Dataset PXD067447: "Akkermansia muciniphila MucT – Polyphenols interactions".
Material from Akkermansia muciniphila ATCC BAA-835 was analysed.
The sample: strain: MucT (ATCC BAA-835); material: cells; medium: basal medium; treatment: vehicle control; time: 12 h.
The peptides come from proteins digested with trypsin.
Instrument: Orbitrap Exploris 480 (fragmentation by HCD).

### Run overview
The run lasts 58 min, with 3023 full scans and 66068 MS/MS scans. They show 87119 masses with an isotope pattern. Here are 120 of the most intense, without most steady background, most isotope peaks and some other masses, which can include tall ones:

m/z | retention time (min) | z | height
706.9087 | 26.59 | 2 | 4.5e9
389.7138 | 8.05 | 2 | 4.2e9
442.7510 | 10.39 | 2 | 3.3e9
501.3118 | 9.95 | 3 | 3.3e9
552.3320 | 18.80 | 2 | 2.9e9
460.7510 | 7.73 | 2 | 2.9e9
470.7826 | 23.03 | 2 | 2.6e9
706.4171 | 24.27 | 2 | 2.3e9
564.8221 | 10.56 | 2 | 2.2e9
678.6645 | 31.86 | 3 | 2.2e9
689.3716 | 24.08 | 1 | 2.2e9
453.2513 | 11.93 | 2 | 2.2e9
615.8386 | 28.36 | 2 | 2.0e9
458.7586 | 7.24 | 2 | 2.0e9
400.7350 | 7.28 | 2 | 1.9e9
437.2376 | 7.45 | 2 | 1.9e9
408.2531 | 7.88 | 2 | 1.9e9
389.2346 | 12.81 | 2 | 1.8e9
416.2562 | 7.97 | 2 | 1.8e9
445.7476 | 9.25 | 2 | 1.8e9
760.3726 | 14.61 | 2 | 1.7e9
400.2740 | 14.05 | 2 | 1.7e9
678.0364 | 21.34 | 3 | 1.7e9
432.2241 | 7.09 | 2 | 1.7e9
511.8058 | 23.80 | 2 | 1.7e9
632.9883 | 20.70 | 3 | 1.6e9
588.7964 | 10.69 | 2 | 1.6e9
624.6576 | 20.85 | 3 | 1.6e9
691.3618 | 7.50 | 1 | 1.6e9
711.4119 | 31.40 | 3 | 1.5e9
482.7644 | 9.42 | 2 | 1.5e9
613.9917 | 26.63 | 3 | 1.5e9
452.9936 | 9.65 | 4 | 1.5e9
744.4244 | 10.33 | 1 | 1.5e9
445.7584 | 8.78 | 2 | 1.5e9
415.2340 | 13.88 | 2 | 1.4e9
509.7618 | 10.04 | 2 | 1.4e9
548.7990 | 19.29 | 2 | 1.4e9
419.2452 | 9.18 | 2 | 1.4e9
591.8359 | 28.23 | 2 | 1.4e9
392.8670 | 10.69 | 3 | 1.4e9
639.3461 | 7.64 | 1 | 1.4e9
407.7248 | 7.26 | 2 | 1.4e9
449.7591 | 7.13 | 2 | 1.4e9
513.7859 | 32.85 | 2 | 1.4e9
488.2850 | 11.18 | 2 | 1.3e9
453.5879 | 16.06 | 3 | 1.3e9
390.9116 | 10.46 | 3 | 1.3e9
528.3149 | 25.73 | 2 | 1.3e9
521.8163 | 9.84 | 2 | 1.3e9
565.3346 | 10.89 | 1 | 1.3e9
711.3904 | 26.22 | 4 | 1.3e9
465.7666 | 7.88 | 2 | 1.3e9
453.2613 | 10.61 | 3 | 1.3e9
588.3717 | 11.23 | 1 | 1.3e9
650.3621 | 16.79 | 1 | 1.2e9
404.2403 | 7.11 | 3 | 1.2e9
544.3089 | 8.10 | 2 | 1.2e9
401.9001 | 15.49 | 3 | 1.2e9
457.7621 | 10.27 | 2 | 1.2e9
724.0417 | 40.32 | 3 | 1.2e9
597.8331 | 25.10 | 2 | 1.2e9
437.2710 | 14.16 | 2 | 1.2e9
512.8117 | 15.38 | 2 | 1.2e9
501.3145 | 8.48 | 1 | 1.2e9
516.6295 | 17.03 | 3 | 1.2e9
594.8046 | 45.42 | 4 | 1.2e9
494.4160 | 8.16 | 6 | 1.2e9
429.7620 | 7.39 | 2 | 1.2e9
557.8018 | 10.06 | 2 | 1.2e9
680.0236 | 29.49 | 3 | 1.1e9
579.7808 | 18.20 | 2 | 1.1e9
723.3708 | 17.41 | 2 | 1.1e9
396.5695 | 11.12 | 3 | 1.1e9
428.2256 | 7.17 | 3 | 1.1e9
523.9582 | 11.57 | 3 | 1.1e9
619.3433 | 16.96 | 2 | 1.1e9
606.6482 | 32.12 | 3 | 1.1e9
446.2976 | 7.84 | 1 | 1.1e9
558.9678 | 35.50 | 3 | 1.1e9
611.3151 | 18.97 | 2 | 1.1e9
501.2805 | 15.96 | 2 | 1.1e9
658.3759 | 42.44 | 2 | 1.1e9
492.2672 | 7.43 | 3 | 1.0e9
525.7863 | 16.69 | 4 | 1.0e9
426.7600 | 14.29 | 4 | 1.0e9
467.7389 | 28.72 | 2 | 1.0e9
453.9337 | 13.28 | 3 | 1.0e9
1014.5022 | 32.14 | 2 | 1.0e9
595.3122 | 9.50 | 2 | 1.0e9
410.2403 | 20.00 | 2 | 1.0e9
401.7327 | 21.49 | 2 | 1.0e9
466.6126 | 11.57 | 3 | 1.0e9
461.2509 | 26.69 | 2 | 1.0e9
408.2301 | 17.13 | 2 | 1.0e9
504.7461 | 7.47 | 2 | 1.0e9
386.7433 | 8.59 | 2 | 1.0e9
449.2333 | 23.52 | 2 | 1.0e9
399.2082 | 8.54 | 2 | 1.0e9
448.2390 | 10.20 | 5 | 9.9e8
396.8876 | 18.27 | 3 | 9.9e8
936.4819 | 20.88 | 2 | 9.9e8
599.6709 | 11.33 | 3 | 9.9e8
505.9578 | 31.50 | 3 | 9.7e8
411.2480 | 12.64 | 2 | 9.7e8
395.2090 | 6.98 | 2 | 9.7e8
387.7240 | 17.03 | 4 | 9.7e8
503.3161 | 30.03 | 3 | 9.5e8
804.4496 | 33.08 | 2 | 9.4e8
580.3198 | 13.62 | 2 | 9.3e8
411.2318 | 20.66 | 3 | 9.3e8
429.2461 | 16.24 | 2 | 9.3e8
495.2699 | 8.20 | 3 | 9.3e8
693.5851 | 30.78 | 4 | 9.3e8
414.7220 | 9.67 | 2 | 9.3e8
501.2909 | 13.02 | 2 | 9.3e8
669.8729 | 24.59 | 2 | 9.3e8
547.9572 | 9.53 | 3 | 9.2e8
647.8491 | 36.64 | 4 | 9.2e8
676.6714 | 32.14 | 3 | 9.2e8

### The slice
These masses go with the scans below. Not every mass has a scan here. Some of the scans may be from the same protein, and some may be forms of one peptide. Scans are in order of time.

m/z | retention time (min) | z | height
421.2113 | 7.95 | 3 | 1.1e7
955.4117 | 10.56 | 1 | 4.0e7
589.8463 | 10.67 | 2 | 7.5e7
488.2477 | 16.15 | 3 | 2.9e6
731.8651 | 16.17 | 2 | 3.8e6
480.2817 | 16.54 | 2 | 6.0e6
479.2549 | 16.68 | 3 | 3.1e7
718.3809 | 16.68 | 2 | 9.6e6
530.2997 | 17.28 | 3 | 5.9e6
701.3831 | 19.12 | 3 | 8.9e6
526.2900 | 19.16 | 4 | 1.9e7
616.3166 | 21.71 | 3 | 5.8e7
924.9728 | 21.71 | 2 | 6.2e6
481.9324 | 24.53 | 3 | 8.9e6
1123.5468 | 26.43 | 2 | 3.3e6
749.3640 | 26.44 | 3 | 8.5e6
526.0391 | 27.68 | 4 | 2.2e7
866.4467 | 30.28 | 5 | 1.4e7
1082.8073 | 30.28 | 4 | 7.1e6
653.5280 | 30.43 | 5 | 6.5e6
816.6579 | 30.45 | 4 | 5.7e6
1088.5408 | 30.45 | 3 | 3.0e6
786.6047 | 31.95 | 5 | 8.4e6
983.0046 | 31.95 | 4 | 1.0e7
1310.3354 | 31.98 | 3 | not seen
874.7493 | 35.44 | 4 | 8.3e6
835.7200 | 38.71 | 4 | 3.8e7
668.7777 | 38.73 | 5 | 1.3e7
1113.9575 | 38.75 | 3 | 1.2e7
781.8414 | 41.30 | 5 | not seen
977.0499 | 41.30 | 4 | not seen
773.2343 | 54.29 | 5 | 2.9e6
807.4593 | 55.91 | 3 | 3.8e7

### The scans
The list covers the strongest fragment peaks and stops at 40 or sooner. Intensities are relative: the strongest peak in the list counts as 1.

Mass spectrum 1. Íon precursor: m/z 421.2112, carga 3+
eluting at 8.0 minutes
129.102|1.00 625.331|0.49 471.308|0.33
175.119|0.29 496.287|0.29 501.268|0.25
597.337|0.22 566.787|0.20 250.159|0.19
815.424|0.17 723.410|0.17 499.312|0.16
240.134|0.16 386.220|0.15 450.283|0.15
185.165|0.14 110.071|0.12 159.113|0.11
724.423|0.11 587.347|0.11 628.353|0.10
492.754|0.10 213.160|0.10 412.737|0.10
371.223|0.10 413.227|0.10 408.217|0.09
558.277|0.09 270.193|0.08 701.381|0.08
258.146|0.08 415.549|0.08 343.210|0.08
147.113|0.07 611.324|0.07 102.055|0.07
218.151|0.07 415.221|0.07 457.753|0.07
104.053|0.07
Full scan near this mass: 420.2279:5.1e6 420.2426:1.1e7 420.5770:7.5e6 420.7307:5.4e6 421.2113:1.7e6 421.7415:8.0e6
Rank 1: no peptide assigned

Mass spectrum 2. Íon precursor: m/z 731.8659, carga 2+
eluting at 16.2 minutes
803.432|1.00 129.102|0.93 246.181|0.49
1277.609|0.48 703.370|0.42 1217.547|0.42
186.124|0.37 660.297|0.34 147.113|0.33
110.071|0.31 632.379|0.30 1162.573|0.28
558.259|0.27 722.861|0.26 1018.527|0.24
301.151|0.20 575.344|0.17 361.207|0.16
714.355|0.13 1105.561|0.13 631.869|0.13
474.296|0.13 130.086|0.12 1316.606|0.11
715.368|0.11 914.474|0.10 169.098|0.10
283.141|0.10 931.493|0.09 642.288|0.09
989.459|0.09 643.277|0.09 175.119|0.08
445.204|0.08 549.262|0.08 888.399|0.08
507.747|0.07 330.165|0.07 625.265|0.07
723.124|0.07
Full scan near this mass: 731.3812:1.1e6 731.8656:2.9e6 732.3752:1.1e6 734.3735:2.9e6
Rank 1: GKDGSSQPMTLDVK 99%
From: Trypsin-like protein serine protease typically periplasmic contain C-terminal PDZ domain-like protein (Amuc_0670, B2UPX2)
Labelled peaks: 803.432 y7, 129.102 y1-H2O, 246.181 y2, 1277.609 y12, 1217.547 b12, 186.124 b2, 660.297 b7, 147.113 y1, 1162.573 y11, 558.259 int(PMTLD), 722.861 p-H2O^2, 1018.527 y9, 301.151 b3, 575.344 y5, 361.207 y3, 1105.561 y10, 474.296 y4, 130.086 y1-NH3, 1316.606 b13, 914.474 y8-NH3, 169.098 b2-NH3, 283.141 b3-H2O, 931.493 y8, 642.288 b7-H2O, 643.277 b7-NH3, 445.204 b5, 888.399 b9, 330.165 int(TLD)

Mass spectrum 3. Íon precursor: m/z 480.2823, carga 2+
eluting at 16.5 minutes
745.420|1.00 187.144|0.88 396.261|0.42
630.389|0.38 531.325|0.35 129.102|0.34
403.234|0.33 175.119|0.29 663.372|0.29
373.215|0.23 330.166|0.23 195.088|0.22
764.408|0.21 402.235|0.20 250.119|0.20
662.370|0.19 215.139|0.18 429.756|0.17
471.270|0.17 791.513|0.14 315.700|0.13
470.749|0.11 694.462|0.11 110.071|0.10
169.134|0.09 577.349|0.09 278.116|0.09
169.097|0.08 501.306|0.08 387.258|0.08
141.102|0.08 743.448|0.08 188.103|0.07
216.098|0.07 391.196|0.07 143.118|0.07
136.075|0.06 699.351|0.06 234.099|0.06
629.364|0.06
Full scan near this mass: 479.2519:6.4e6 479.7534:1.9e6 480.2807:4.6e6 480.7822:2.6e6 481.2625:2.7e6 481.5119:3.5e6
Rank 1: TLDVKLDR 99%
From: Trypsin-like protein serine protease typically periplasmic contain C-terminal PDZ domain-like protein (Amuc_0670, B2UPX2)
Labelled peaks: 745.420 y6, 187.144 a2, 630.389 y5, 531.325 y4, 403.234 y3, 175.119 y1, 373.215 y6^2, 330.166 b3, 215.139 b2, 429.756 y7^2, 471.270 p-H2O^2, 315.700 y5^2

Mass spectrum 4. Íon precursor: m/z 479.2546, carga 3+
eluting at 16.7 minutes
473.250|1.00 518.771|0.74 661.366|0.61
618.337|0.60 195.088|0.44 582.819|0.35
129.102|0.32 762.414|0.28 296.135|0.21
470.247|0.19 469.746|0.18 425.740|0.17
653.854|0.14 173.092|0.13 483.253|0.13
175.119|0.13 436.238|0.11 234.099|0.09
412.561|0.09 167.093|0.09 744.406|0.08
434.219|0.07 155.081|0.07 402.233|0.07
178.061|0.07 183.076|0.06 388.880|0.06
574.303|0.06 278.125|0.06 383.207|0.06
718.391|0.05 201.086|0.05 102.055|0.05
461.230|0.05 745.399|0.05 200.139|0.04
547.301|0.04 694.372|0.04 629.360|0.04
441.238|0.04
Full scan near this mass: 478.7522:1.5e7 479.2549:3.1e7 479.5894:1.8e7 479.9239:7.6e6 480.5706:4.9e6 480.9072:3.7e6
Rank 1: EAAKADRFIQMR 99%
From: Trypsin-like protein serine protease typically periplasmic contain C-terminal PDZ domain-like protein (Amuc_0670, B2UPX2)
Labelled peaks: 473.250 p-H2O^3, 518.771 y8^2, 618.337 y10^2, 582.819 y9^2, 425.740 y6^2, 653.854 y11^2, 173.092 a2, 483.253 y7^2, 175.119 y1, 436.238 y11^3, 412.561 y10^3, 434.219 y3, 183.076 b2-H2O, 388.880 y9^3, 574.303 y9-NH3^2, 201.086 b2, 102.055 a1, 200.139 int(AK), 547.301 y4, 694.372 y5

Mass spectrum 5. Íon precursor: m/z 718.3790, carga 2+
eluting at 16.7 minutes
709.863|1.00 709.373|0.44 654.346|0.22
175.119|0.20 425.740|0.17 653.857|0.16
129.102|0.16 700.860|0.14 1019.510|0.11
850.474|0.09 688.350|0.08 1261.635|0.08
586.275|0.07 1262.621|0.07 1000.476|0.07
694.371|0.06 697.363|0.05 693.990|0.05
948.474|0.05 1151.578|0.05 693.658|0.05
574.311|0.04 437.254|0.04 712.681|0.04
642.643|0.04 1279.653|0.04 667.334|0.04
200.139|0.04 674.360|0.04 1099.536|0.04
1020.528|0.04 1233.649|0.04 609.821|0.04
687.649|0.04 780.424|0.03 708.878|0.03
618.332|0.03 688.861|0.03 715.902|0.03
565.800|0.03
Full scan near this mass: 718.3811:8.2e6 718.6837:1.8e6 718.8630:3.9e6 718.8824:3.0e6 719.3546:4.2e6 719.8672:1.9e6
The same neutral mass as scan 4, in a different charge state and at about the same time. Shared peaks include scan 4's y1, y5, y6^2, y10^2 and y11^2.
Rank 1: EAAKADRFIQMR 99%
From: Trypsin-like protein serine protease typically periplasmic contain C-terminal PDZ domain-like protein (Amuc_0670, B2UPX2)
Labelled peaks: 709.863 p-NH3^2, 709.373 p-H2O^2, 175.119 y1, 425.740 y6^2, 653.857 y11^2, 1019.510 y8-NH3, 850.474 y6, 1261.635 b11, 694.371 y5, 948.474 y7-NH3, 574.311 y9-NH3^2, 200.139 int(AK), 1233.649 a11, 609.821 y10-NH3^2, 618.332 y10^2, 565.800 b10^2
Probable second peptide in the scan: ERENQLTEVYR (2+), giving 437.254 y3, 780.424 y6, 1000.476 b8, 1099.536 b9

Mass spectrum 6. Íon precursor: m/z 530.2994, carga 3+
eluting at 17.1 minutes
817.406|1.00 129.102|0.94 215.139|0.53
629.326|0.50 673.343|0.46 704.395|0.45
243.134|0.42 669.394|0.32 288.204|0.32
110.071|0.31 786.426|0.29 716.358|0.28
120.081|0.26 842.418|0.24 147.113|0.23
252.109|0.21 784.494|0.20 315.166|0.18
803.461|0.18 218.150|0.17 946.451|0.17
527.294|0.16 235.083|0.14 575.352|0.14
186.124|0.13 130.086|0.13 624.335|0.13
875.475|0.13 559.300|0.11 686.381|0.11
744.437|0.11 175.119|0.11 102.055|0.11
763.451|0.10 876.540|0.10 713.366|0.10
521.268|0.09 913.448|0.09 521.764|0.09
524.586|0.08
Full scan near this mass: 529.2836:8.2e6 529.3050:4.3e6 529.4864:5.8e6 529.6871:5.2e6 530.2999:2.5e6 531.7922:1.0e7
Rank 1: NHPPLNLVEATQKK 99%
From: Trypsin-like protein serine protease typically periplasmic contain C-terminal PDZ domain-like protein (Amuc_0670, B2UPX2)
Labelled peaks: 129.102 y1-H2O, 673.343 b6, 704.395 y6, 669.394 y12^2, 110.071 H immonium, 786.426 b7, 147.113 y1, 252.109 b2, 803.461 y7, 235.083 b2-NH3, 575.352 y5, 130.086 y1-NH3, 559.300 b5, 686.381 y6-H2O, 102.055 E immonium

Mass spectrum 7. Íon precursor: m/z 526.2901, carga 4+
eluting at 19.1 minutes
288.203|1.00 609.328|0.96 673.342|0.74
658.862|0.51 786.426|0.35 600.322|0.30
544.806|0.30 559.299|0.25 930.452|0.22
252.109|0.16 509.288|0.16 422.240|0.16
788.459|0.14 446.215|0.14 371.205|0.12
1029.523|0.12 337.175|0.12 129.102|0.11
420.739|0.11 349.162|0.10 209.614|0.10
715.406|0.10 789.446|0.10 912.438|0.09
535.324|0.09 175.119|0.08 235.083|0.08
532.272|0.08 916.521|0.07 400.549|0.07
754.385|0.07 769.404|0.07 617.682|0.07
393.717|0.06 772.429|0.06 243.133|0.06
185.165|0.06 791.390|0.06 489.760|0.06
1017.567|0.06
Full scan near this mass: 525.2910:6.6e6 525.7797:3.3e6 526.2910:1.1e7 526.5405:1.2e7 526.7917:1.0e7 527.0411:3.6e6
Compared with scan 6, this peptide measures about 513.25 Da heavier. Recurring here: that scan's b2, b5, b6 and b7.
Rank 1: NHPPLNLVEATQKKEDIR 99%
From: Trypsin-like protein serine protease typically periplasmic contain C-terminal PDZ domain-like protein (Amuc_0670, B2UPX2)
Labelled peaks: 288.203 y2, 609.328 y10^2, 673.342 b6, 658.862 y11^2, 786.426 b7, 600.322 y10-H2O^2, 544.806 y9^2, 559.299 b5, 252.109 b2, 509.288 y8^2, 422.240 int(PPLN), 788.459 y6, 446.215 b4, 337.175 b6^2, 349.162 b3, 715.406 y12^2, 535.324 int(PPLNL), 175.119 y1, 235.083 b2-NH3, 532.272 y4, 916.521 y7, 769.404 b7-NH3, 617.682 y16^3, 393.717 b7^2, 772.429 y13^2, 1017.567 y8

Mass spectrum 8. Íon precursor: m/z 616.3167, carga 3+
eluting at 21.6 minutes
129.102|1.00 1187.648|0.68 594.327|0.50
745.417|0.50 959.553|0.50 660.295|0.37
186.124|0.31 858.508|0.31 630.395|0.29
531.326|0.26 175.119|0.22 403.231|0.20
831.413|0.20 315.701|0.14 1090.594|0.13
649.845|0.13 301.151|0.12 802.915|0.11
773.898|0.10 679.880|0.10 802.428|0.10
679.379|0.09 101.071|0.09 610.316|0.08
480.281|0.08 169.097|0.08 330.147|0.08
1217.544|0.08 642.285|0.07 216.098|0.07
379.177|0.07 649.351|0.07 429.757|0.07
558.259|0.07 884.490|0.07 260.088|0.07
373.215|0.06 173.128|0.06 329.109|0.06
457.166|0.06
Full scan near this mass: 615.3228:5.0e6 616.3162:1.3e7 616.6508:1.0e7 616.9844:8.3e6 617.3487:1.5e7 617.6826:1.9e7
Relative to scan 2, the neutral mass is about 384.21 Da heavier. Shared peaks include scan 2's b2, b3, b7 and b12. Shifted by that mass: that scan's y1 to 531.326 (y4 here), y2 to 630.395 (y5 here), y3 to 745.417 (y6 here), y4 to 858.508 (y7 here), y5 to 959.553 (y8 here).
Rank 1: GKDGSSQPMTLDVKLDR 99%
From: Trypsin-like protein serine protease typically periplasmic contain C-terminal PDZ domain-like protein (Amuc_0670, B2UPX2)
Labelled peaks: 1187.648 y10, 594.327 y10^2, 745.417 y6, 959.553 y8, 660.295 b7, 186.124 b2, 858.508 y7, 630.395 y5, 531.326 y4, 175.119 y1, 403.231 y3, 831.413 y15^2, 315.701 y5^2, 1090.594 y9, 649.845 y11-NH3^2, 301.151 b3, 773.898 y14^2, 101.071 Q immonium, 610.316 p-H2O^3, 480.281 y8^2, 169.097 b2-NH3, 330.147 int(PMT), 1217.544 b12, 642.285 b7-H2O, 216.098 int(SQ), 379.177 b8^2, 649.351 y11-H2O^2, 429.757 y7^2, 558.259 int(PMTLD), 260.088 int(DGS), 373.215 y6^2

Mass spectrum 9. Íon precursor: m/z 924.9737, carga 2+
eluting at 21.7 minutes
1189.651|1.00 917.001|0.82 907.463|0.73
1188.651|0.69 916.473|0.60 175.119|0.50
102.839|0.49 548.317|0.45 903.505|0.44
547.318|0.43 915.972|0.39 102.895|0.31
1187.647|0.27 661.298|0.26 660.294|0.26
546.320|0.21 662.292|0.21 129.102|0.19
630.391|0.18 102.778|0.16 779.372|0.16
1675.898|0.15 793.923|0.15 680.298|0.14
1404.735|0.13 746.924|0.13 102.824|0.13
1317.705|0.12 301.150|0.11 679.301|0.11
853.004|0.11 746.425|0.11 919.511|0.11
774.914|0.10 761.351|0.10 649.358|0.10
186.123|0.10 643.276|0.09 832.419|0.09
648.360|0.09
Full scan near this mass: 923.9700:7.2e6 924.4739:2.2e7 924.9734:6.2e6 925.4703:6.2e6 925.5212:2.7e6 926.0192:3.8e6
Rank 1: GKDGSSQPMTLDVKLDR selected as M+2 80% / anything else 20%
From: Trypsin-like protein serine protease typically periplasmic contain C-terminal PDZ domain-like protein (Amuc_0670, B2UPX2), if the peptide is right
Labelled peaks: 1189.651 y10+2i, 1188.651 y10+i, 175.119 y1, 1187.647 y10, 661.298 b7+i, 660.294 b7, 630.391 y5, 301.150 b3, 186.123 b2, 643.276 b7-NH3

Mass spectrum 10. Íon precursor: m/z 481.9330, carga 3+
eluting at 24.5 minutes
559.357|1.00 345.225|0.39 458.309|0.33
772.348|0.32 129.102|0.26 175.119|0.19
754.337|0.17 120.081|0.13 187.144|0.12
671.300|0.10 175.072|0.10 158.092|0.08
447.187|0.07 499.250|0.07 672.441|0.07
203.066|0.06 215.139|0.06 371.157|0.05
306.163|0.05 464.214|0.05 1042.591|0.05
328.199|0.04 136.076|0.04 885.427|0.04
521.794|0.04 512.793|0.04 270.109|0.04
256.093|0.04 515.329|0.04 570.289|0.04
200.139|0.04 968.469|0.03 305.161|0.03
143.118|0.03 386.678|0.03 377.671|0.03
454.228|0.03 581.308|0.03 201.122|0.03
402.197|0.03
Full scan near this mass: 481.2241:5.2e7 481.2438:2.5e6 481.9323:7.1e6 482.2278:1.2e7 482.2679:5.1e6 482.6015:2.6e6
Rank 1: DSAKPGDTITLGIR 99%
From: Trypsin-like protein serine protease typically periplasmic contain C-terminal PDZ domain-like protein (Amuc_0670, B2UPX2)
Labelled peaks: 559.357 y5, 345.225 y3, 458.309 y4, 772.348 b8, 175.119 y1, 754.337 b8-H2O, 187.144 int(TI-CO), 671.300 b7, 175.072 a2, 158.092 y1-NH3, 499.250 b5, 672.441 y6, 203.066 b2, 215.139 int(TI), 371.157 int(PGDT), 1042.591 y10, 328.199 y3-NH3, 885.427 b9, 521.794 y10^2, 512.793 y10-H2O^2, 270.109 int(PGD), 256.093 b3-H2O, 200.139 int(AK), 968.469 b10-H2O, 386.678 b8^2, 377.671 b8-H2O^2, 402.197 b4

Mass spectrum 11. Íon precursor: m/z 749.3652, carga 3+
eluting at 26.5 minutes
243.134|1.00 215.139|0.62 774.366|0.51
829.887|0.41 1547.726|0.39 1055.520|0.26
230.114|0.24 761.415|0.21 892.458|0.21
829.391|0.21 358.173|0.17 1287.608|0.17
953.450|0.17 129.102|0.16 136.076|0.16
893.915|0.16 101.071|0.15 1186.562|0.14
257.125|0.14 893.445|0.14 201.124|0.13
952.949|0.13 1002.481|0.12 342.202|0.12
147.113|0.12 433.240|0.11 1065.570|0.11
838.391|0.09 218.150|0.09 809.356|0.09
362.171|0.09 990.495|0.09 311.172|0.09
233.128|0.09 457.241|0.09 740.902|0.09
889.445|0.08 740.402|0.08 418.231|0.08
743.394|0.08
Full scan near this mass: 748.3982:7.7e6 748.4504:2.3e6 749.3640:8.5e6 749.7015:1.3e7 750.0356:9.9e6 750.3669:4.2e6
Rank 1: IEVTQQPYTMYMSQKEAAK 99%
From: Trypsin-like protein serine protease typically periplasmic contain C-terminal PDZ domain-like protein (Amuc_0670, B2UPX2)
Labelled peaks: 243.134 b2, 215.139 a2, 774.366 y13^2, 829.887 y14-NH3^2, 1547.726 y13, 1055.520 y9, 230.114 int(TQ), 761.415 y7, 892.458 y8, 829.391 y14-H2O^2, 358.173 int(TQQ), 1287.608 y11, 953.450 y16^2+i, 129.102 y1-H2O, 136.076 Y immonium, 893.915 y15-NH3^2, 101.071 Q immonium, 1186.562 y10, 257.125 int(QQ), 201.124 y2-NH3, 952.949 y16^2, 1002.481 y17^2, 342.202 b3, 147.113 y1, 838.391 y14^2, 218.150 y2, 362.171 int(PYT), 457.241 int(VTQQ), 418.231 y4

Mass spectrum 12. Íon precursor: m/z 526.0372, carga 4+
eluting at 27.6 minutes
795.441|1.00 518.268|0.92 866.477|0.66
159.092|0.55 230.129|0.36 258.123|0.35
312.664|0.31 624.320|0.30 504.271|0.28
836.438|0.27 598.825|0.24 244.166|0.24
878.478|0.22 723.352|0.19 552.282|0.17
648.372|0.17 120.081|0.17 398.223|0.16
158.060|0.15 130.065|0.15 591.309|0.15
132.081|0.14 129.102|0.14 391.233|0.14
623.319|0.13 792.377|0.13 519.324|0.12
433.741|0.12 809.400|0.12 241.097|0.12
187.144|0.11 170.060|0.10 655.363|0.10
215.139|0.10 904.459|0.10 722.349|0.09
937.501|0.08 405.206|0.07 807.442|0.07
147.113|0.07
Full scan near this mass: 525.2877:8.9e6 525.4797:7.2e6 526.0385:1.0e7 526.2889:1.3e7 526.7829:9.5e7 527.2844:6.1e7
Rank 1: SFKHLNQLLDLPAPGGTHR 60% / anything else 40%
From: Trypsin-like protein serine protease typically periplasmic contain C-terminal PDZ domain-like protein (Amuc_0670, B2UPX2), if the peptide is right
Labelled peaks: 312.664 y6^2, 624.320 y6, 836.438 b16-NH3^2, 598.825 b10^2, 120.081 F immonium, 655.363 b11^2, 807.442 b15-H2O^2
Probable second peptide in the scan: WAFEKFPK (2+), giving 147.113 y1, 244.166 y2, 258.123 b2, 391.233 y3, 648.372 y5, 795.441 y6, 809.400 b6, 866.477 y7

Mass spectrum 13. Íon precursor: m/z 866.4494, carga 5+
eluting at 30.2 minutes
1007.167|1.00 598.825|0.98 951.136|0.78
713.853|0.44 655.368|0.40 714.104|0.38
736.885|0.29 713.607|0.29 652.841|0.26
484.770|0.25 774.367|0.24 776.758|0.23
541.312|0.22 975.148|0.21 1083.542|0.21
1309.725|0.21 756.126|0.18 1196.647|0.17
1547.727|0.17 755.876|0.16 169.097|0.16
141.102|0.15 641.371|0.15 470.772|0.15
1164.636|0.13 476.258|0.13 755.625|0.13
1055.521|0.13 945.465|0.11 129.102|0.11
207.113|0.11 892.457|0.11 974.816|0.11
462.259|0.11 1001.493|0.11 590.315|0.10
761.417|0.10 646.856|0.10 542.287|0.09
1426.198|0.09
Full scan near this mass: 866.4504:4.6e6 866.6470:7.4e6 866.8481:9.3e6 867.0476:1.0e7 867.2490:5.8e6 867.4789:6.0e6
Relative to scan 11, the neutral mass is about 2082.14 Da heavier. The peaks in common include scan 11's y7, y8, y9, y13 and y13^2.
Rank 1: SFKHLNQLLDLPAPGGTHRIEVTQQPYTMYMSQKEAAK 90%
From: Trypsin-like protein serine protease typically periplasmic contain C-terminal PDZ domain-like protein (Amuc_0670, B2UPX2)
Labelled peaks: 1007.167 y27^3, 598.825 b10^2, 951.136 y25^3, 655.368 b11^2, 484.770 b8^2, 774.367 y13^2, 541.312 b9^2, 975.148 y26^3+i, 1309.725 b11, 1196.647 b10, 1547.727 y13, 169.097 int(PA), 141.102 int(PA-CO), 476.258 b8-NH3^2, 1055.521 y9, 129.102 y1-H2O, 207.113 a2, 892.457 y8, 974.816 y26^3, 590.315 b10-NH3^2, 761.417 y7, 646.856 b11-NH3^2, 1426.198 y25^2

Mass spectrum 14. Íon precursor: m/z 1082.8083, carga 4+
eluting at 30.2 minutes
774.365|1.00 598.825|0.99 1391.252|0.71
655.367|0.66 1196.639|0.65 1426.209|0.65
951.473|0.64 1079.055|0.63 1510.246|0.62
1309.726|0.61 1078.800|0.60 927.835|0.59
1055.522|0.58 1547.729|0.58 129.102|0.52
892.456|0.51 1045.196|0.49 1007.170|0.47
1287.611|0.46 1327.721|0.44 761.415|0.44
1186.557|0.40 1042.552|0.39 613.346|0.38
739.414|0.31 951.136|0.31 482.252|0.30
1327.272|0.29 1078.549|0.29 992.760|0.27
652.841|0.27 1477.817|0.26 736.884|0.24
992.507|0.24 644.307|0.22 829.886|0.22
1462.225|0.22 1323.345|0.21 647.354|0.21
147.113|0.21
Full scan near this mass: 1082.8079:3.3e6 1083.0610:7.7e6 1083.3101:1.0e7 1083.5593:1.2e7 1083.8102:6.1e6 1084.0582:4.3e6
Same neutral mass as scan 13, at another charge and at about the same time. The peaks in common include scan 13's y7, y8, y9, y13, y13^2, y25^2, y25^3 and y27^3.
Rank 1: SFKHLNQLLDLPAPGGTHRIEVTQQPYTMYMSQKEAAK 90%
From: Trypsin-like protein serine protease typically periplasmic contain C-terminal PDZ domain-like protein (Amuc_0670, B2UPX2)
Labelled peaks: 774.365 y13^2, 598.825 b10^2, 1391.252 b25^2, 655.367 b11^2, 1196.639 b10, 1426.209 y25^2, 951.473 y25^3+i, 1079.055 p-NH3^4+2i, 1510.246 y27^2, 1309.726 b11, 1078.800 p-NH3^4+i, 927.835 b25^3, 1055.522 y9, 1547.729 y13, 129.102 y1-H2O, 892.456 y8, 1007.170 y27^3, 1287.611 y11, 761.415 y7, 1186.557 y10, 613.346 b5, 739.414 b13^2, 951.136 y25^3, 482.252 b4-H2O, 1078.549 p-NH3^4, 1477.817 b13, 644.307 y11^2, 829.886 y14-NH3^2, 147.113 y1

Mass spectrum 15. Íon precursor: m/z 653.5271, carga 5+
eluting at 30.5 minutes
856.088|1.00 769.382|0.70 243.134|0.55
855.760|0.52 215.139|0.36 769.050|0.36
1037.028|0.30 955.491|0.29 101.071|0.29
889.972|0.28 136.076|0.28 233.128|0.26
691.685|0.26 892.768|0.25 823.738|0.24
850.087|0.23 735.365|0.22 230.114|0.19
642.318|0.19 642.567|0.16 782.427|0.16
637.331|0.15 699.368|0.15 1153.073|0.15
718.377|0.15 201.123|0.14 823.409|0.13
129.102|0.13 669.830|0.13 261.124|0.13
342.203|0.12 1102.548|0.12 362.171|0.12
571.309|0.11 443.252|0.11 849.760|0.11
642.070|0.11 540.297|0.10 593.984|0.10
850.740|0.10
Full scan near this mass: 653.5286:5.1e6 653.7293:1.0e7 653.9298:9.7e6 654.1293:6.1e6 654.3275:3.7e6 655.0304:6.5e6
Rank 1: IEVTQQPYTMYMSQKEAAKADRFIQMR 99%
From: Trypsin-like protein serine protease typically periplasmic contain C-terminal PDZ domain-like protein (Amuc_0670, B2UPX2)
Labelled peaks: 856.088 y21^3+i, 769.382 y19^3+i, 243.134 b2, 855.760 y21^3, 215.139 a2, 769.050 y19^3, 1037.028 y17^2, 955.491 y16^2, 101.071 Q immonium, 889.972 y15^2, 136.076 Y immonium, 233.128 int(PY-CO), 691.685 y17^3, 823.738 y20^3+i, 735.365 y18^3, 230.114 int(TQ), 782.427 y13^2, 637.331 y16^3, 699.368 b6, 1153.073 y19^2, 718.377 y12^2, 201.123 int(VT), 823.409 y20^3, 261.124 int(PY), 342.203 b3, 1102.548 y18^2, 362.171 int(PYT), 571.309 b5, 443.252 b4

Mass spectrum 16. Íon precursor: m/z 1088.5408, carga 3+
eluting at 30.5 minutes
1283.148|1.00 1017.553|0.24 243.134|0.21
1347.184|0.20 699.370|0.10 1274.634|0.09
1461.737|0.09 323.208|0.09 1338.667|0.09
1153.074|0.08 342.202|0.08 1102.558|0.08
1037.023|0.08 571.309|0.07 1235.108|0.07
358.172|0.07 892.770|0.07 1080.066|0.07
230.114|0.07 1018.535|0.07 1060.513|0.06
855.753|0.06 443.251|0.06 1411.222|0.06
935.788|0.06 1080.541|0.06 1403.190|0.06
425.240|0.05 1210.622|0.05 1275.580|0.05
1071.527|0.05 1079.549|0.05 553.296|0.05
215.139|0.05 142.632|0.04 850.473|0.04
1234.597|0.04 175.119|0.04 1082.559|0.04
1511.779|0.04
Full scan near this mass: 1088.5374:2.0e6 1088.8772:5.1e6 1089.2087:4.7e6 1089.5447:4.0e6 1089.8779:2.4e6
Same neutral mass as scan 15, at another charge and at about the same time. Recurring here: that scan's b2, b3, b4, b5, b6, y17^2 and y19^2.
Rank 1: IEVTQQPYTMYMSQKEAAKADRFIQMR 90%
From: Trypsin-like protein serine protease typically periplasmic contain C-terminal PDZ domain-like protein (Amuc_0670, B2UPX2)
Labelled peaks: 243.134 b2, 699.370 b6, 1153.074 y19^2, 342.202 b3, 1037.023 y17^2, 571.309 b5, 1235.108 y20^2+i, 358.172 int(TQQ), 230.114 int(TQ), 1018.535 y8-H2O, 443.251 b4, 425.240 b4-H2O, 553.296 b5-H2O, 215.139 a2, 850.473 y6, 1234.597 y20^2, 175.119 y1

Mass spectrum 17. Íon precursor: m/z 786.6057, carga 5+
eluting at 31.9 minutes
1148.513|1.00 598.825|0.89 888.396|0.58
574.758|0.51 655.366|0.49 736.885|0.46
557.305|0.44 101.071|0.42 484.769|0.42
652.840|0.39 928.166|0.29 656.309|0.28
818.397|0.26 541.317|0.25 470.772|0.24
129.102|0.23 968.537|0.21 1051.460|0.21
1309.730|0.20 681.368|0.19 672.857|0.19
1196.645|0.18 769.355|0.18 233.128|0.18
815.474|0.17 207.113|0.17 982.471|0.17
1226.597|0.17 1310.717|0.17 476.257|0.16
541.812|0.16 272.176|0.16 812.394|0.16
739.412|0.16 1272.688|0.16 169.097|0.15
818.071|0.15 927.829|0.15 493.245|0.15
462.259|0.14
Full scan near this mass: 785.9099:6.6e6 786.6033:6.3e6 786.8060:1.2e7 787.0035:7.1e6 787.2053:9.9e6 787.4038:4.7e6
Against scan 14, this peptide measures about 399.21 Da lighter. The peaks in common include that scan's b10, b10^2, b11, b11^2, b13^2 and b25^3. Moved by the same mass, divided by the ion's charge: that scan's y8 to 493.245 (y4 here), y9 to 656.309 (y5 here), y11 to 888.396 (y7 here), y13 to 1148.513 (y9 here), y13^2 to 574.758 (y9^2 here).
Rank 1: SFKHLNQLLDLPAPGGTHRIEVTQQPYTMYMSQK 90%
From: Trypsin-like protein serine protease typically periplasmic contain C-terminal PDZ domain-like protein (Amuc_0670, B2UPX2)
Labelled peaks: 1148.513 y9, 598.825 b10^2, 888.396 y7, 574.758 y9^2, 655.366 b11^2, 101.071 Q immonium, 484.769 b8^2, 928.166 b25^3+i, 656.309 y5, 541.317 b9^2, 129.102 y1-H2O, 968.537 b8, 1051.460 y8, 1309.730 b11, 1196.645 b10, 207.113 a2, 1226.597 y21^2, 476.257 b8-NH3^2, 739.412 b13^2, 169.097 int(PA), 818.071 y21^3, 927.829 b25^3, 493.245 y4

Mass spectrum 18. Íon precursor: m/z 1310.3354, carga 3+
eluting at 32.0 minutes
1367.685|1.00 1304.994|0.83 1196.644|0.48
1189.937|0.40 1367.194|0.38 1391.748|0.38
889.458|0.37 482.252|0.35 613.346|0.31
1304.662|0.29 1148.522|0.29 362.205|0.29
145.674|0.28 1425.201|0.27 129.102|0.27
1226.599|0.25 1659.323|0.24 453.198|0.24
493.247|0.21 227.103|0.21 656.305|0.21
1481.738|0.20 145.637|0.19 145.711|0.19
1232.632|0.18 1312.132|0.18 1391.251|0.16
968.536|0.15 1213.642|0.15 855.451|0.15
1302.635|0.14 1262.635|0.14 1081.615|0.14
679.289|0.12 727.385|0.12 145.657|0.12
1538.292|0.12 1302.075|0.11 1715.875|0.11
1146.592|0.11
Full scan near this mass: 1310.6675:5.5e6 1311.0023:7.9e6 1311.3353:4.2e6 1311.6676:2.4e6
Same neutral mass as scan 17, at another charge and at about the same time. Recurring here: that scan's b8, b10, y4, y5, y9 and y21^2.
Rank 1: SFKHLNQLLDLPAPGGTHRIEVTQQPYTMYMSQK 90%
From: Trypsin-like protein serine protease typically periplasmic contain C-terminal PDZ domain-like protein (Amuc_0670, B2UPX2)
Labelled peaks: 1367.685 y24^2+i, 1304.994 p-NH3^3+i, 1196.644 b10, 1367.194 y24^2, 1391.748 b25^2+i, 482.252 b4-H2O, 613.346 b5, 1304.662 p-NH3^3, 1148.522 y9, 362.205 y3, 129.102 y1-H2O, 1226.599 y21^2, 493.247 y4, 656.305 y5, 1391.251 b25^2, 968.536 b8, 855.451 b7, 1081.615 b9, 727.385 b6

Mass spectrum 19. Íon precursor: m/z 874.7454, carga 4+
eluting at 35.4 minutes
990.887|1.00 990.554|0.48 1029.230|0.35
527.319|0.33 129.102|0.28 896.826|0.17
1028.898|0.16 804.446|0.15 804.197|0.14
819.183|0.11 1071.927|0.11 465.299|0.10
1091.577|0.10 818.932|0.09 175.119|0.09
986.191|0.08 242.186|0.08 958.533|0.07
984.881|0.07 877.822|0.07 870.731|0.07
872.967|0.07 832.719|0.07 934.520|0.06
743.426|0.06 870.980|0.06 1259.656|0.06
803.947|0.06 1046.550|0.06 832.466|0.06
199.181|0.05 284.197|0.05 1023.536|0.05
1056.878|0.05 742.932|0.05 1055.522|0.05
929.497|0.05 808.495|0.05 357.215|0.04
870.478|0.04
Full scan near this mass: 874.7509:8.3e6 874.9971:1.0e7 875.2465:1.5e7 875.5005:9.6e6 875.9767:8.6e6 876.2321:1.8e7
Rank 1: GLIKDPALGPVSANFLFRDSAKPGDTITLGIRR 90%
From: Trypsin-like protein serine protease typically periplasmic contain C-terminal PDZ domain-like protein (Amuc_0670, B2UPX2)
Labelled peaks: 990.887 y28^3+i, 990.554 y28^3, 1029.230 y29^3+i, 527.319 b5, 896.826 y25^3, 1028.898 y29^3, 804.446 y30^4+2i, 804.197 y30^4+i, 465.299 y8^2, 175.119 y1, 877.822 y24^3, 870.731 p-NH3^4+i, 934.520 y26^3, 870.980 p-NH3^4+2i, 803.947 y30^4, 284.197 b3, 742.932 y14^2, 808.495 b8, 357.215 int(IKD), 870.478 p-NH3^4

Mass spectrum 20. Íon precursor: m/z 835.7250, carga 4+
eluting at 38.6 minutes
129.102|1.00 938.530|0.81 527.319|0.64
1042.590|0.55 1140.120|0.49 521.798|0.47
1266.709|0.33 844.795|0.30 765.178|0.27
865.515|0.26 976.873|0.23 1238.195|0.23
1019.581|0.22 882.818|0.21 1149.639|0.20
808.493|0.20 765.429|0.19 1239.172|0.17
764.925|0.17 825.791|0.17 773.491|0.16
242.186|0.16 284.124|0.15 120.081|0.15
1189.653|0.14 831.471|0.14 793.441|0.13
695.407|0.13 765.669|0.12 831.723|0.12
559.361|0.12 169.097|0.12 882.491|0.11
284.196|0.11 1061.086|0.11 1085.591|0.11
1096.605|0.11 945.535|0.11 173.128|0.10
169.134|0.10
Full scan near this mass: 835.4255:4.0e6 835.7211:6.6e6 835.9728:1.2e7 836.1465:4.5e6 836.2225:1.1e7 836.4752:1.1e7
Compared with scan 19, this peptide measures about 156.08 Da lighter. Recurring here: scan 19's b3, b5 and b8. Moved by the same mass, divided by the ion's charge: that scan's y24^3 to 825.791 (y23^3 here), y25^3 to 844.795 (y24^3 here), y26^3 to 882.491 (y25^3 here), y28^3 to 938.530 (y27^3 here), y29^3 to 976.873 (y28^3 here).
Rank 1: GLIKDPALGPVSANFLFRDSAKPGDTITLGIR 90%
From: Trypsin-like protein serine protease typically periplasmic contain C-terminal PDZ domain-like protein (Amuc_0670, B2UPX2)
Labelled peaks: 938.530 y27^3, 527.319 b5, 1042.590 y10, 1140.120 y21^2, 521.798 y10^2, 1266.709 y24^2, 844.795 y24^3, 765.178 y29^4+i, 865.515 b9, 976.873 y28^3, 1238.195 y23^2, 1019.581 y29^3, 882.818 y25^3+i, 1149.639 b22^2, 808.493 b8, 765.429 y29^4+2i, 764.925 y29^4, 825.791 y23^3, 773.491 y7, 242.186 int(IK), 284.124 int(DPA), 120.081 F immonium, 1189.653 y22^2, 831.471 p-NH3^4, 793.441 y22^3, 695.407 b7, 831.723 p-NH3^4+i, 559.361 y5, 169.097 int(PA), 882.491 y25^3, 284.196 b3, 1061.086 y19^2, 1085.591 b21^2, 1096.605 y20^2, 945.535 y9

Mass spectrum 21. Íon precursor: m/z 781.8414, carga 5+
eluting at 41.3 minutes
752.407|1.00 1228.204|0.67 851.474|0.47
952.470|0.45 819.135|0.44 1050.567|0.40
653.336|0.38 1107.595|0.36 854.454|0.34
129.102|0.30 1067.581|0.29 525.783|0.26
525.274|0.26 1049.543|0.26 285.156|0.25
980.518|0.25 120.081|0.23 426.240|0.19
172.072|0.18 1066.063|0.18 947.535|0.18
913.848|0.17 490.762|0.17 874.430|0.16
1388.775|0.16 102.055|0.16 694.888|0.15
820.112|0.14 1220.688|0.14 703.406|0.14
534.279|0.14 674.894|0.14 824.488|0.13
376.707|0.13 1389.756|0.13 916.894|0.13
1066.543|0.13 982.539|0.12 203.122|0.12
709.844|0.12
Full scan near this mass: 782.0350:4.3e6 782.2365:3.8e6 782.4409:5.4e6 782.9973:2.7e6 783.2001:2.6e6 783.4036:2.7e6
Rank 1: AGVRPGDVVESVNGIPLDSKGLIKDPALGPVSANFLFR 90%
From: Trypsin-like protein serine protease typically periplasmic contain C-terminal PDZ domain-like protein (Amuc_0670, B2UPX2)
Labelled peaks: 752.407 b8, 1228.204 y23^2, 851.474 b9, 819.135 y23^3, 1050.567 y9, 653.336 b7, 1107.595 y10, 854.454 y7, 525.274 b11-H2O^2, 1049.543 b11-H2O, 285.156 int(NGI), 980.518 b10, 120.081 F immonium, 426.240 b9^2, 172.072 int(NG), 913.848 y26^3, 490.762 b10^2, 1388.775 y13, 102.055 E immonium, 694.888 y13^2, 1220.688 y11, 534.279 b11^2, 376.707 b8^2

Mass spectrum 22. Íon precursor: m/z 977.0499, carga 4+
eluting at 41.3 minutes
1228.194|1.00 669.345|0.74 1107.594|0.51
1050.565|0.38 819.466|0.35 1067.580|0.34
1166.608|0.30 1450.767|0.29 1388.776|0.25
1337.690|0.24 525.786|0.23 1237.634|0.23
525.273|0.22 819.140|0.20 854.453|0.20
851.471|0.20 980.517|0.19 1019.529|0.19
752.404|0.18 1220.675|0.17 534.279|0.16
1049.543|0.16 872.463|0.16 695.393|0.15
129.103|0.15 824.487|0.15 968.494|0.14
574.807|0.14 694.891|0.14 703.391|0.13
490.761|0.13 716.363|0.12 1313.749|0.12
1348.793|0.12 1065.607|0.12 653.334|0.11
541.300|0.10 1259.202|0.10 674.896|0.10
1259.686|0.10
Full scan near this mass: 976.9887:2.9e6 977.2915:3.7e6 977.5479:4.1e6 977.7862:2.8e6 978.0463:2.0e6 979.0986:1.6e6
The same neutral mass as scan 21, in a different charge state and at about the same time. Recurring here: that scan's y7, y9, y10, y11, y13, y13^2, y23^2 and y23^3.
Rank 1: AGVRPGDVVESVNGIPLDSKGLIKDPALGPVSANFLFR 90%
From: Trypsin-like protein serine protease typically periplasmic contain C-terminal PDZ domain-like protein (Amuc_0670, B2UPX2)
Labelled peaks: 1228.194 y23^2, 669.345 b14^2, 1107.594 y10, 1050.565 y9, 1166.608 b12, 1450.767 b15, 1388.776 y13, 1337.690 b14, 525.786 y9^2, 525.273 b11-H2O^2, 819.140 y23^3, 854.453 y7, 851.471 b9, 980.517 b10, 752.404 b8, 1220.675 y11, 534.279 b11^2, 1049.543 b11-H2O, 695.393 y13^2+i, 574.807 b12-H2O^2, 694.891 y13^2, 490.761 b10^2, 1065.607 y20^2, 653.334 b7, 541.300 int(PLDSK), 1259.202 b25^2, 1259.686 y36^3

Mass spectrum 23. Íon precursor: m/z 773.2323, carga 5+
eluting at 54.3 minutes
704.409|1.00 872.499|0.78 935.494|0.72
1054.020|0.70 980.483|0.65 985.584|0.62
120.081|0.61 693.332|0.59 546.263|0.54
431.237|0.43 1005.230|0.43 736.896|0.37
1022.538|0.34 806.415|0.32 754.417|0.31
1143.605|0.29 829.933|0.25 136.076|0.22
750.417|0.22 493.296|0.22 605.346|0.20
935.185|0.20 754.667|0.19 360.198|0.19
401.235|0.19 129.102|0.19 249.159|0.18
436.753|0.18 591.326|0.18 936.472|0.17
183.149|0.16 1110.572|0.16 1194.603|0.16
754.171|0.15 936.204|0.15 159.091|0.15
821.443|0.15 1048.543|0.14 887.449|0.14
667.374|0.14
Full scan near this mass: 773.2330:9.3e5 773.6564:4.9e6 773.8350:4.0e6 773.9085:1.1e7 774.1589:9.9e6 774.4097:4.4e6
Rank 1: IYGGLVFVPLTGALMGEINKLSKNHPPLNLVEATQK 60% / anything else 40%
From: Trypsin-like protein serine protease typically periplasmic contain C-terminal PDZ domain-like protein (Amuc_0670, B2UPX2), if the peptide is right
Labelled peaks: 120.081 F immonium, 1005.230 y28^3, 829.933 y15-NH3^2, 136.076 Y immonium, 750.417 b7, 605.346 y11^2, 935.185 y26^3, 129.102 y1-H2O, 249.159 a2
Probable second peptide in the scan: RVYATLPAIFGEDWPQKALELFDAGGAR (4+), giving 360.198 y4, 431.237 y5, 546.263 y6, 591.326 b5, 693.332 y7, 704.409 b6, 806.415 y8, 872.499 b8, 985.584 b9, 1048.543 y10

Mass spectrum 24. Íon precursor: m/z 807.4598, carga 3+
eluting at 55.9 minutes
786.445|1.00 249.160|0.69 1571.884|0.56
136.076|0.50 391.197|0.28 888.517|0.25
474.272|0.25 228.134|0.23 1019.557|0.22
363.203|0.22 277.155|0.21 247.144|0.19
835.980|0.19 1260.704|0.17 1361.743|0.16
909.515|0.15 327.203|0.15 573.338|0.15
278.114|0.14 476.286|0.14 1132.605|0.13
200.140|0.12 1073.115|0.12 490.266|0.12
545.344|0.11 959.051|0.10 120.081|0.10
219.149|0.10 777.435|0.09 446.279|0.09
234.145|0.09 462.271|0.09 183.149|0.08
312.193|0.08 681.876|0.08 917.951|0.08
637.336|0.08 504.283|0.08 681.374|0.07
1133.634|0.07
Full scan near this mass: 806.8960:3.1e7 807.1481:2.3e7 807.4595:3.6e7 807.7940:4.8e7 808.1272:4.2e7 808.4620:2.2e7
Rank 1: IYGGLVFVPLTGALMGEINKLSK 99%
From: Trypsin-like protein serine protease typically periplasmic contain C-terminal PDZ domain-like protein (Amuc_0670, B2UPX2)
Labelled peaks: 786.445 y15^2, 249.160 a2, 1571.884 y15, 136.076 Y immonium, 391.197 b4, 888.517 y8, 228.134 int(IN), 1019.557 y9, 363.203 a4, 277.155 b2, 247.144 int(VF), 835.980 y16^2, 1260.704 y12, 1361.743 y13, 909.515 y17^2, 327.203 int(GGLV), 278.114 int(YGG), 476.286 a5, 200.140 int(IN-CO), 959.051 y18^2, 120.081 F immonium, 219.149 int(VF-CO), 777.435 y15-H2O^2, 234.145 y2, 312.193 int(PLT), 681.876 y13^2+i, 504.283 b5, 681.374 y13^2

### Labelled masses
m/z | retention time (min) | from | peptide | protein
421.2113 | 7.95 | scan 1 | unknown | -
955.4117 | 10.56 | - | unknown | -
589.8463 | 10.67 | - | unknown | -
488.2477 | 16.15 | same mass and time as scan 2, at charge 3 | GKDGSSQPMTLDVK | Trypsin-like protein serine protease typically periplasmic contain C-terminal PDZ domain-like protein (B2UPX2)
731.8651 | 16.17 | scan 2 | GKDGSSQPMTLDVK | Trypsin-like protein serine protease typically periplasmic contain C-terminal PDZ domain-like protein (B2UPX2)
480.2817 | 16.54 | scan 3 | TLDVKLDR | Trypsin-like protein serine protease typically periplasmic contain C-terminal PDZ domain-like protein (B2UPX2)
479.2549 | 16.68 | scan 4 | EAAKADRFIQMR | Trypsin-like protein serine protease typically periplasmic contain C-terminal PDZ domain-like protein (B2UPX2)
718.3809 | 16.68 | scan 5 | EAAKADRFIQMR | Trypsin-like protein serine protease typically periplasmic contain C-terminal PDZ domain-like protein (B2UPX2)
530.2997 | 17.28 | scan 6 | NHPPLNLVEATQKK | Trypsin-like protein serine protease typically periplasmic contain C-terminal PDZ domain-like protein (B2UPX2)
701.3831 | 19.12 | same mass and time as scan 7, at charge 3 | NHPPLNLVEATQKKEDIR | Trypsin-like protein serine protease typically periplasmic contain C-terminal PDZ domain-like protein (B2UPX2)
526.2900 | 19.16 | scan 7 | NHPPLNLVEATQKKEDIR | Trypsin-like protein serine protease typically periplasmic contain C-terminal PDZ domain-like protein (B2UPX2)
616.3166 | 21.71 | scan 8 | GKDGSSQPMTLDVKLDR | Trypsin-like protein serine protease typically periplasmic contain C-terminal PDZ domain-like protein (B2UPX2)
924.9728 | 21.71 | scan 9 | GKDGSSQPMTLDVKLDR selected as M+2 (uncertain) | Trypsin-like protein serine protease typically periplasmic contain C-terminal PDZ domain-like protein (B2UPX2), if the peptide is right
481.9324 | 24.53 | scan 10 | DSAKPGDTITLGIR | Trypsin-like protein serine protease typically periplasmic contain C-terminal PDZ domain-like protein (B2UPX2)
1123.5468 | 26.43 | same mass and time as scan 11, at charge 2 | IEVTQQPYTMYMSQKEAAK | Trypsin-like protein serine protease typically periplasmic contain C-terminal PDZ domain-like protein (B2UPX2)
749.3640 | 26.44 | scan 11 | IEVTQQPYTMYMSQKEAAK | Trypsin-like protein serine protease typically periplasmic contain C-terminal PDZ domain-like protein (B2UPX2)
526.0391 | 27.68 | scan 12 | SFKHLNQLLDLPAPGGTHR (uncertain) | Trypsin-like protein serine protease typically periplasmic contain C-terminal PDZ domain-like protein (B2UPX2), if the peptide is right
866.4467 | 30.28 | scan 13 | SFKHLNQLLDLPAPGGTHRIEVTQQPYTMYMSQKEAAK | Trypsin-like protein serine protease typically periplasmic contain C-terminal PDZ domain-like protein (B2UPX2)
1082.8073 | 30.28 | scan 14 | SFKHLNQLLDLPAPGGTHRIEVTQQPYTMYMSQKEAAK | Trypsin-like protein serine protease typically periplasmic contain C-terminal PDZ domain-like protein (B2UPX2)
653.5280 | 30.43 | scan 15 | IEVTQQPYTMYMSQKEAAKADRFIQMR | Trypsin-like protein serine protease typically periplasmic contain C-terminal PDZ domain-like protein (B2UPX2)
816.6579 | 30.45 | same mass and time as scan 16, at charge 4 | IEVTQQPYTMYMSQKEAAKADRFIQMR | Trypsin-like protein serine protease typically periplasmic contain C-terminal PDZ domain-like protein (B2UPX2)
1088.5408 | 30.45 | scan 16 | IEVTQQPYTMYMSQKEAAKADRFIQMR | Trypsin-like protein serine protease typically periplasmic contain C-terminal PDZ domain-like protein (B2UPX2)
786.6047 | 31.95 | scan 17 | SFKHLNQLLDLPAPGGTHRIEVTQQPYTMYMSQK | Trypsin-like protein serine protease typically periplasmic contain C-terminal PDZ domain-like protein (B2UPX2)
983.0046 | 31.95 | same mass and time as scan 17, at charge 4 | SFKHLNQLLDLPAPGGTHRIEVTQQPYTMYMSQK | Trypsin-like protein serine protease typically periplasmic contain C-terminal PDZ domain-like protein (B2UPX2)
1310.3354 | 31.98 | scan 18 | SFKHLNQLLDLPAPGGTHRIEVTQQPYTMYMSQK | Trypsin-like protein serine protease typically periplasmic contain C-terminal PDZ domain-like protein (B2UPX2)
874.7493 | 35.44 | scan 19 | GLIKDPALGPVSANFLFRDSAKPGDTITLGIRR | Trypsin-like protein serine protease typically periplasmic contain C-terminal PDZ domain-like protein (B2UPX2)
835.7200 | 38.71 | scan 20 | GLIKDPALGPVSANFLFRDSAKPGDTITLGIR | Trypsin-like protein serine protease typically periplasmic contain C-terminal PDZ domain-like protein (B2UPX2)
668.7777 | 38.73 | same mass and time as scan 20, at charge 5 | GLIKDPALGPVSANFLFRDSAKPGDTITLGIR | Trypsin-like protein serine protease typically periplasmic contain C-terminal PDZ domain-like protein (B2UPX2)
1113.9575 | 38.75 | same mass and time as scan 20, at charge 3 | GLIKDPALGPVSANFLFRDSAKPGDTITLGIR | Trypsin-like protein serine protease typically periplasmic contain C-terminal PDZ domain-like protein (B2UPX2)
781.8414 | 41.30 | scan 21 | AGVRPGDVVESVNGIPLDSKGLIKDPALGPVSANFLFR | Trypsin-like protein serine protease typically periplasmic contain C-terminal PDZ domain-like protein (B2UPX2)
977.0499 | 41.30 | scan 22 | AGVRPGDVVESVNGIPLDSKGLIKDPALGPVSANFLFR | Trypsin-like protein serine protease typically periplasmic contain C-terminal PDZ domain-like protein (B2UPX2)
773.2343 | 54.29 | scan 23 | IYGGLVFVPLTGALMGEINKLSKNHPPLNLVEATQK (uncertain) | Trypsin-like protein serine protease typically periplasmic contain C-terminal PDZ domain-like protein (B2UPX2), if the peptide is right
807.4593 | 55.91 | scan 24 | IYGGLVFVPLTGALMGEINKLSK | Trypsin-like protein serine protease typically periplasmic contain C-terminal PDZ domain-like protein (B2UPX2)

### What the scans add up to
- Scans 2, 3, 4, 5, 6, 7, 8, 10, 11, 13, 14, 15, 16, 17, 18, 19, 20, 21, 22 and 24: 15 peptides of Trypsin-like protein serine protease typically periplasmic contain C-terminal PDZ domain-like protein (Amuc_0670, B2UPX2). These scans cover residues 302-354, 356-372, 393-433 and 473-518 of its 526 residues. Scans 9, 12 and 23 may belong here too.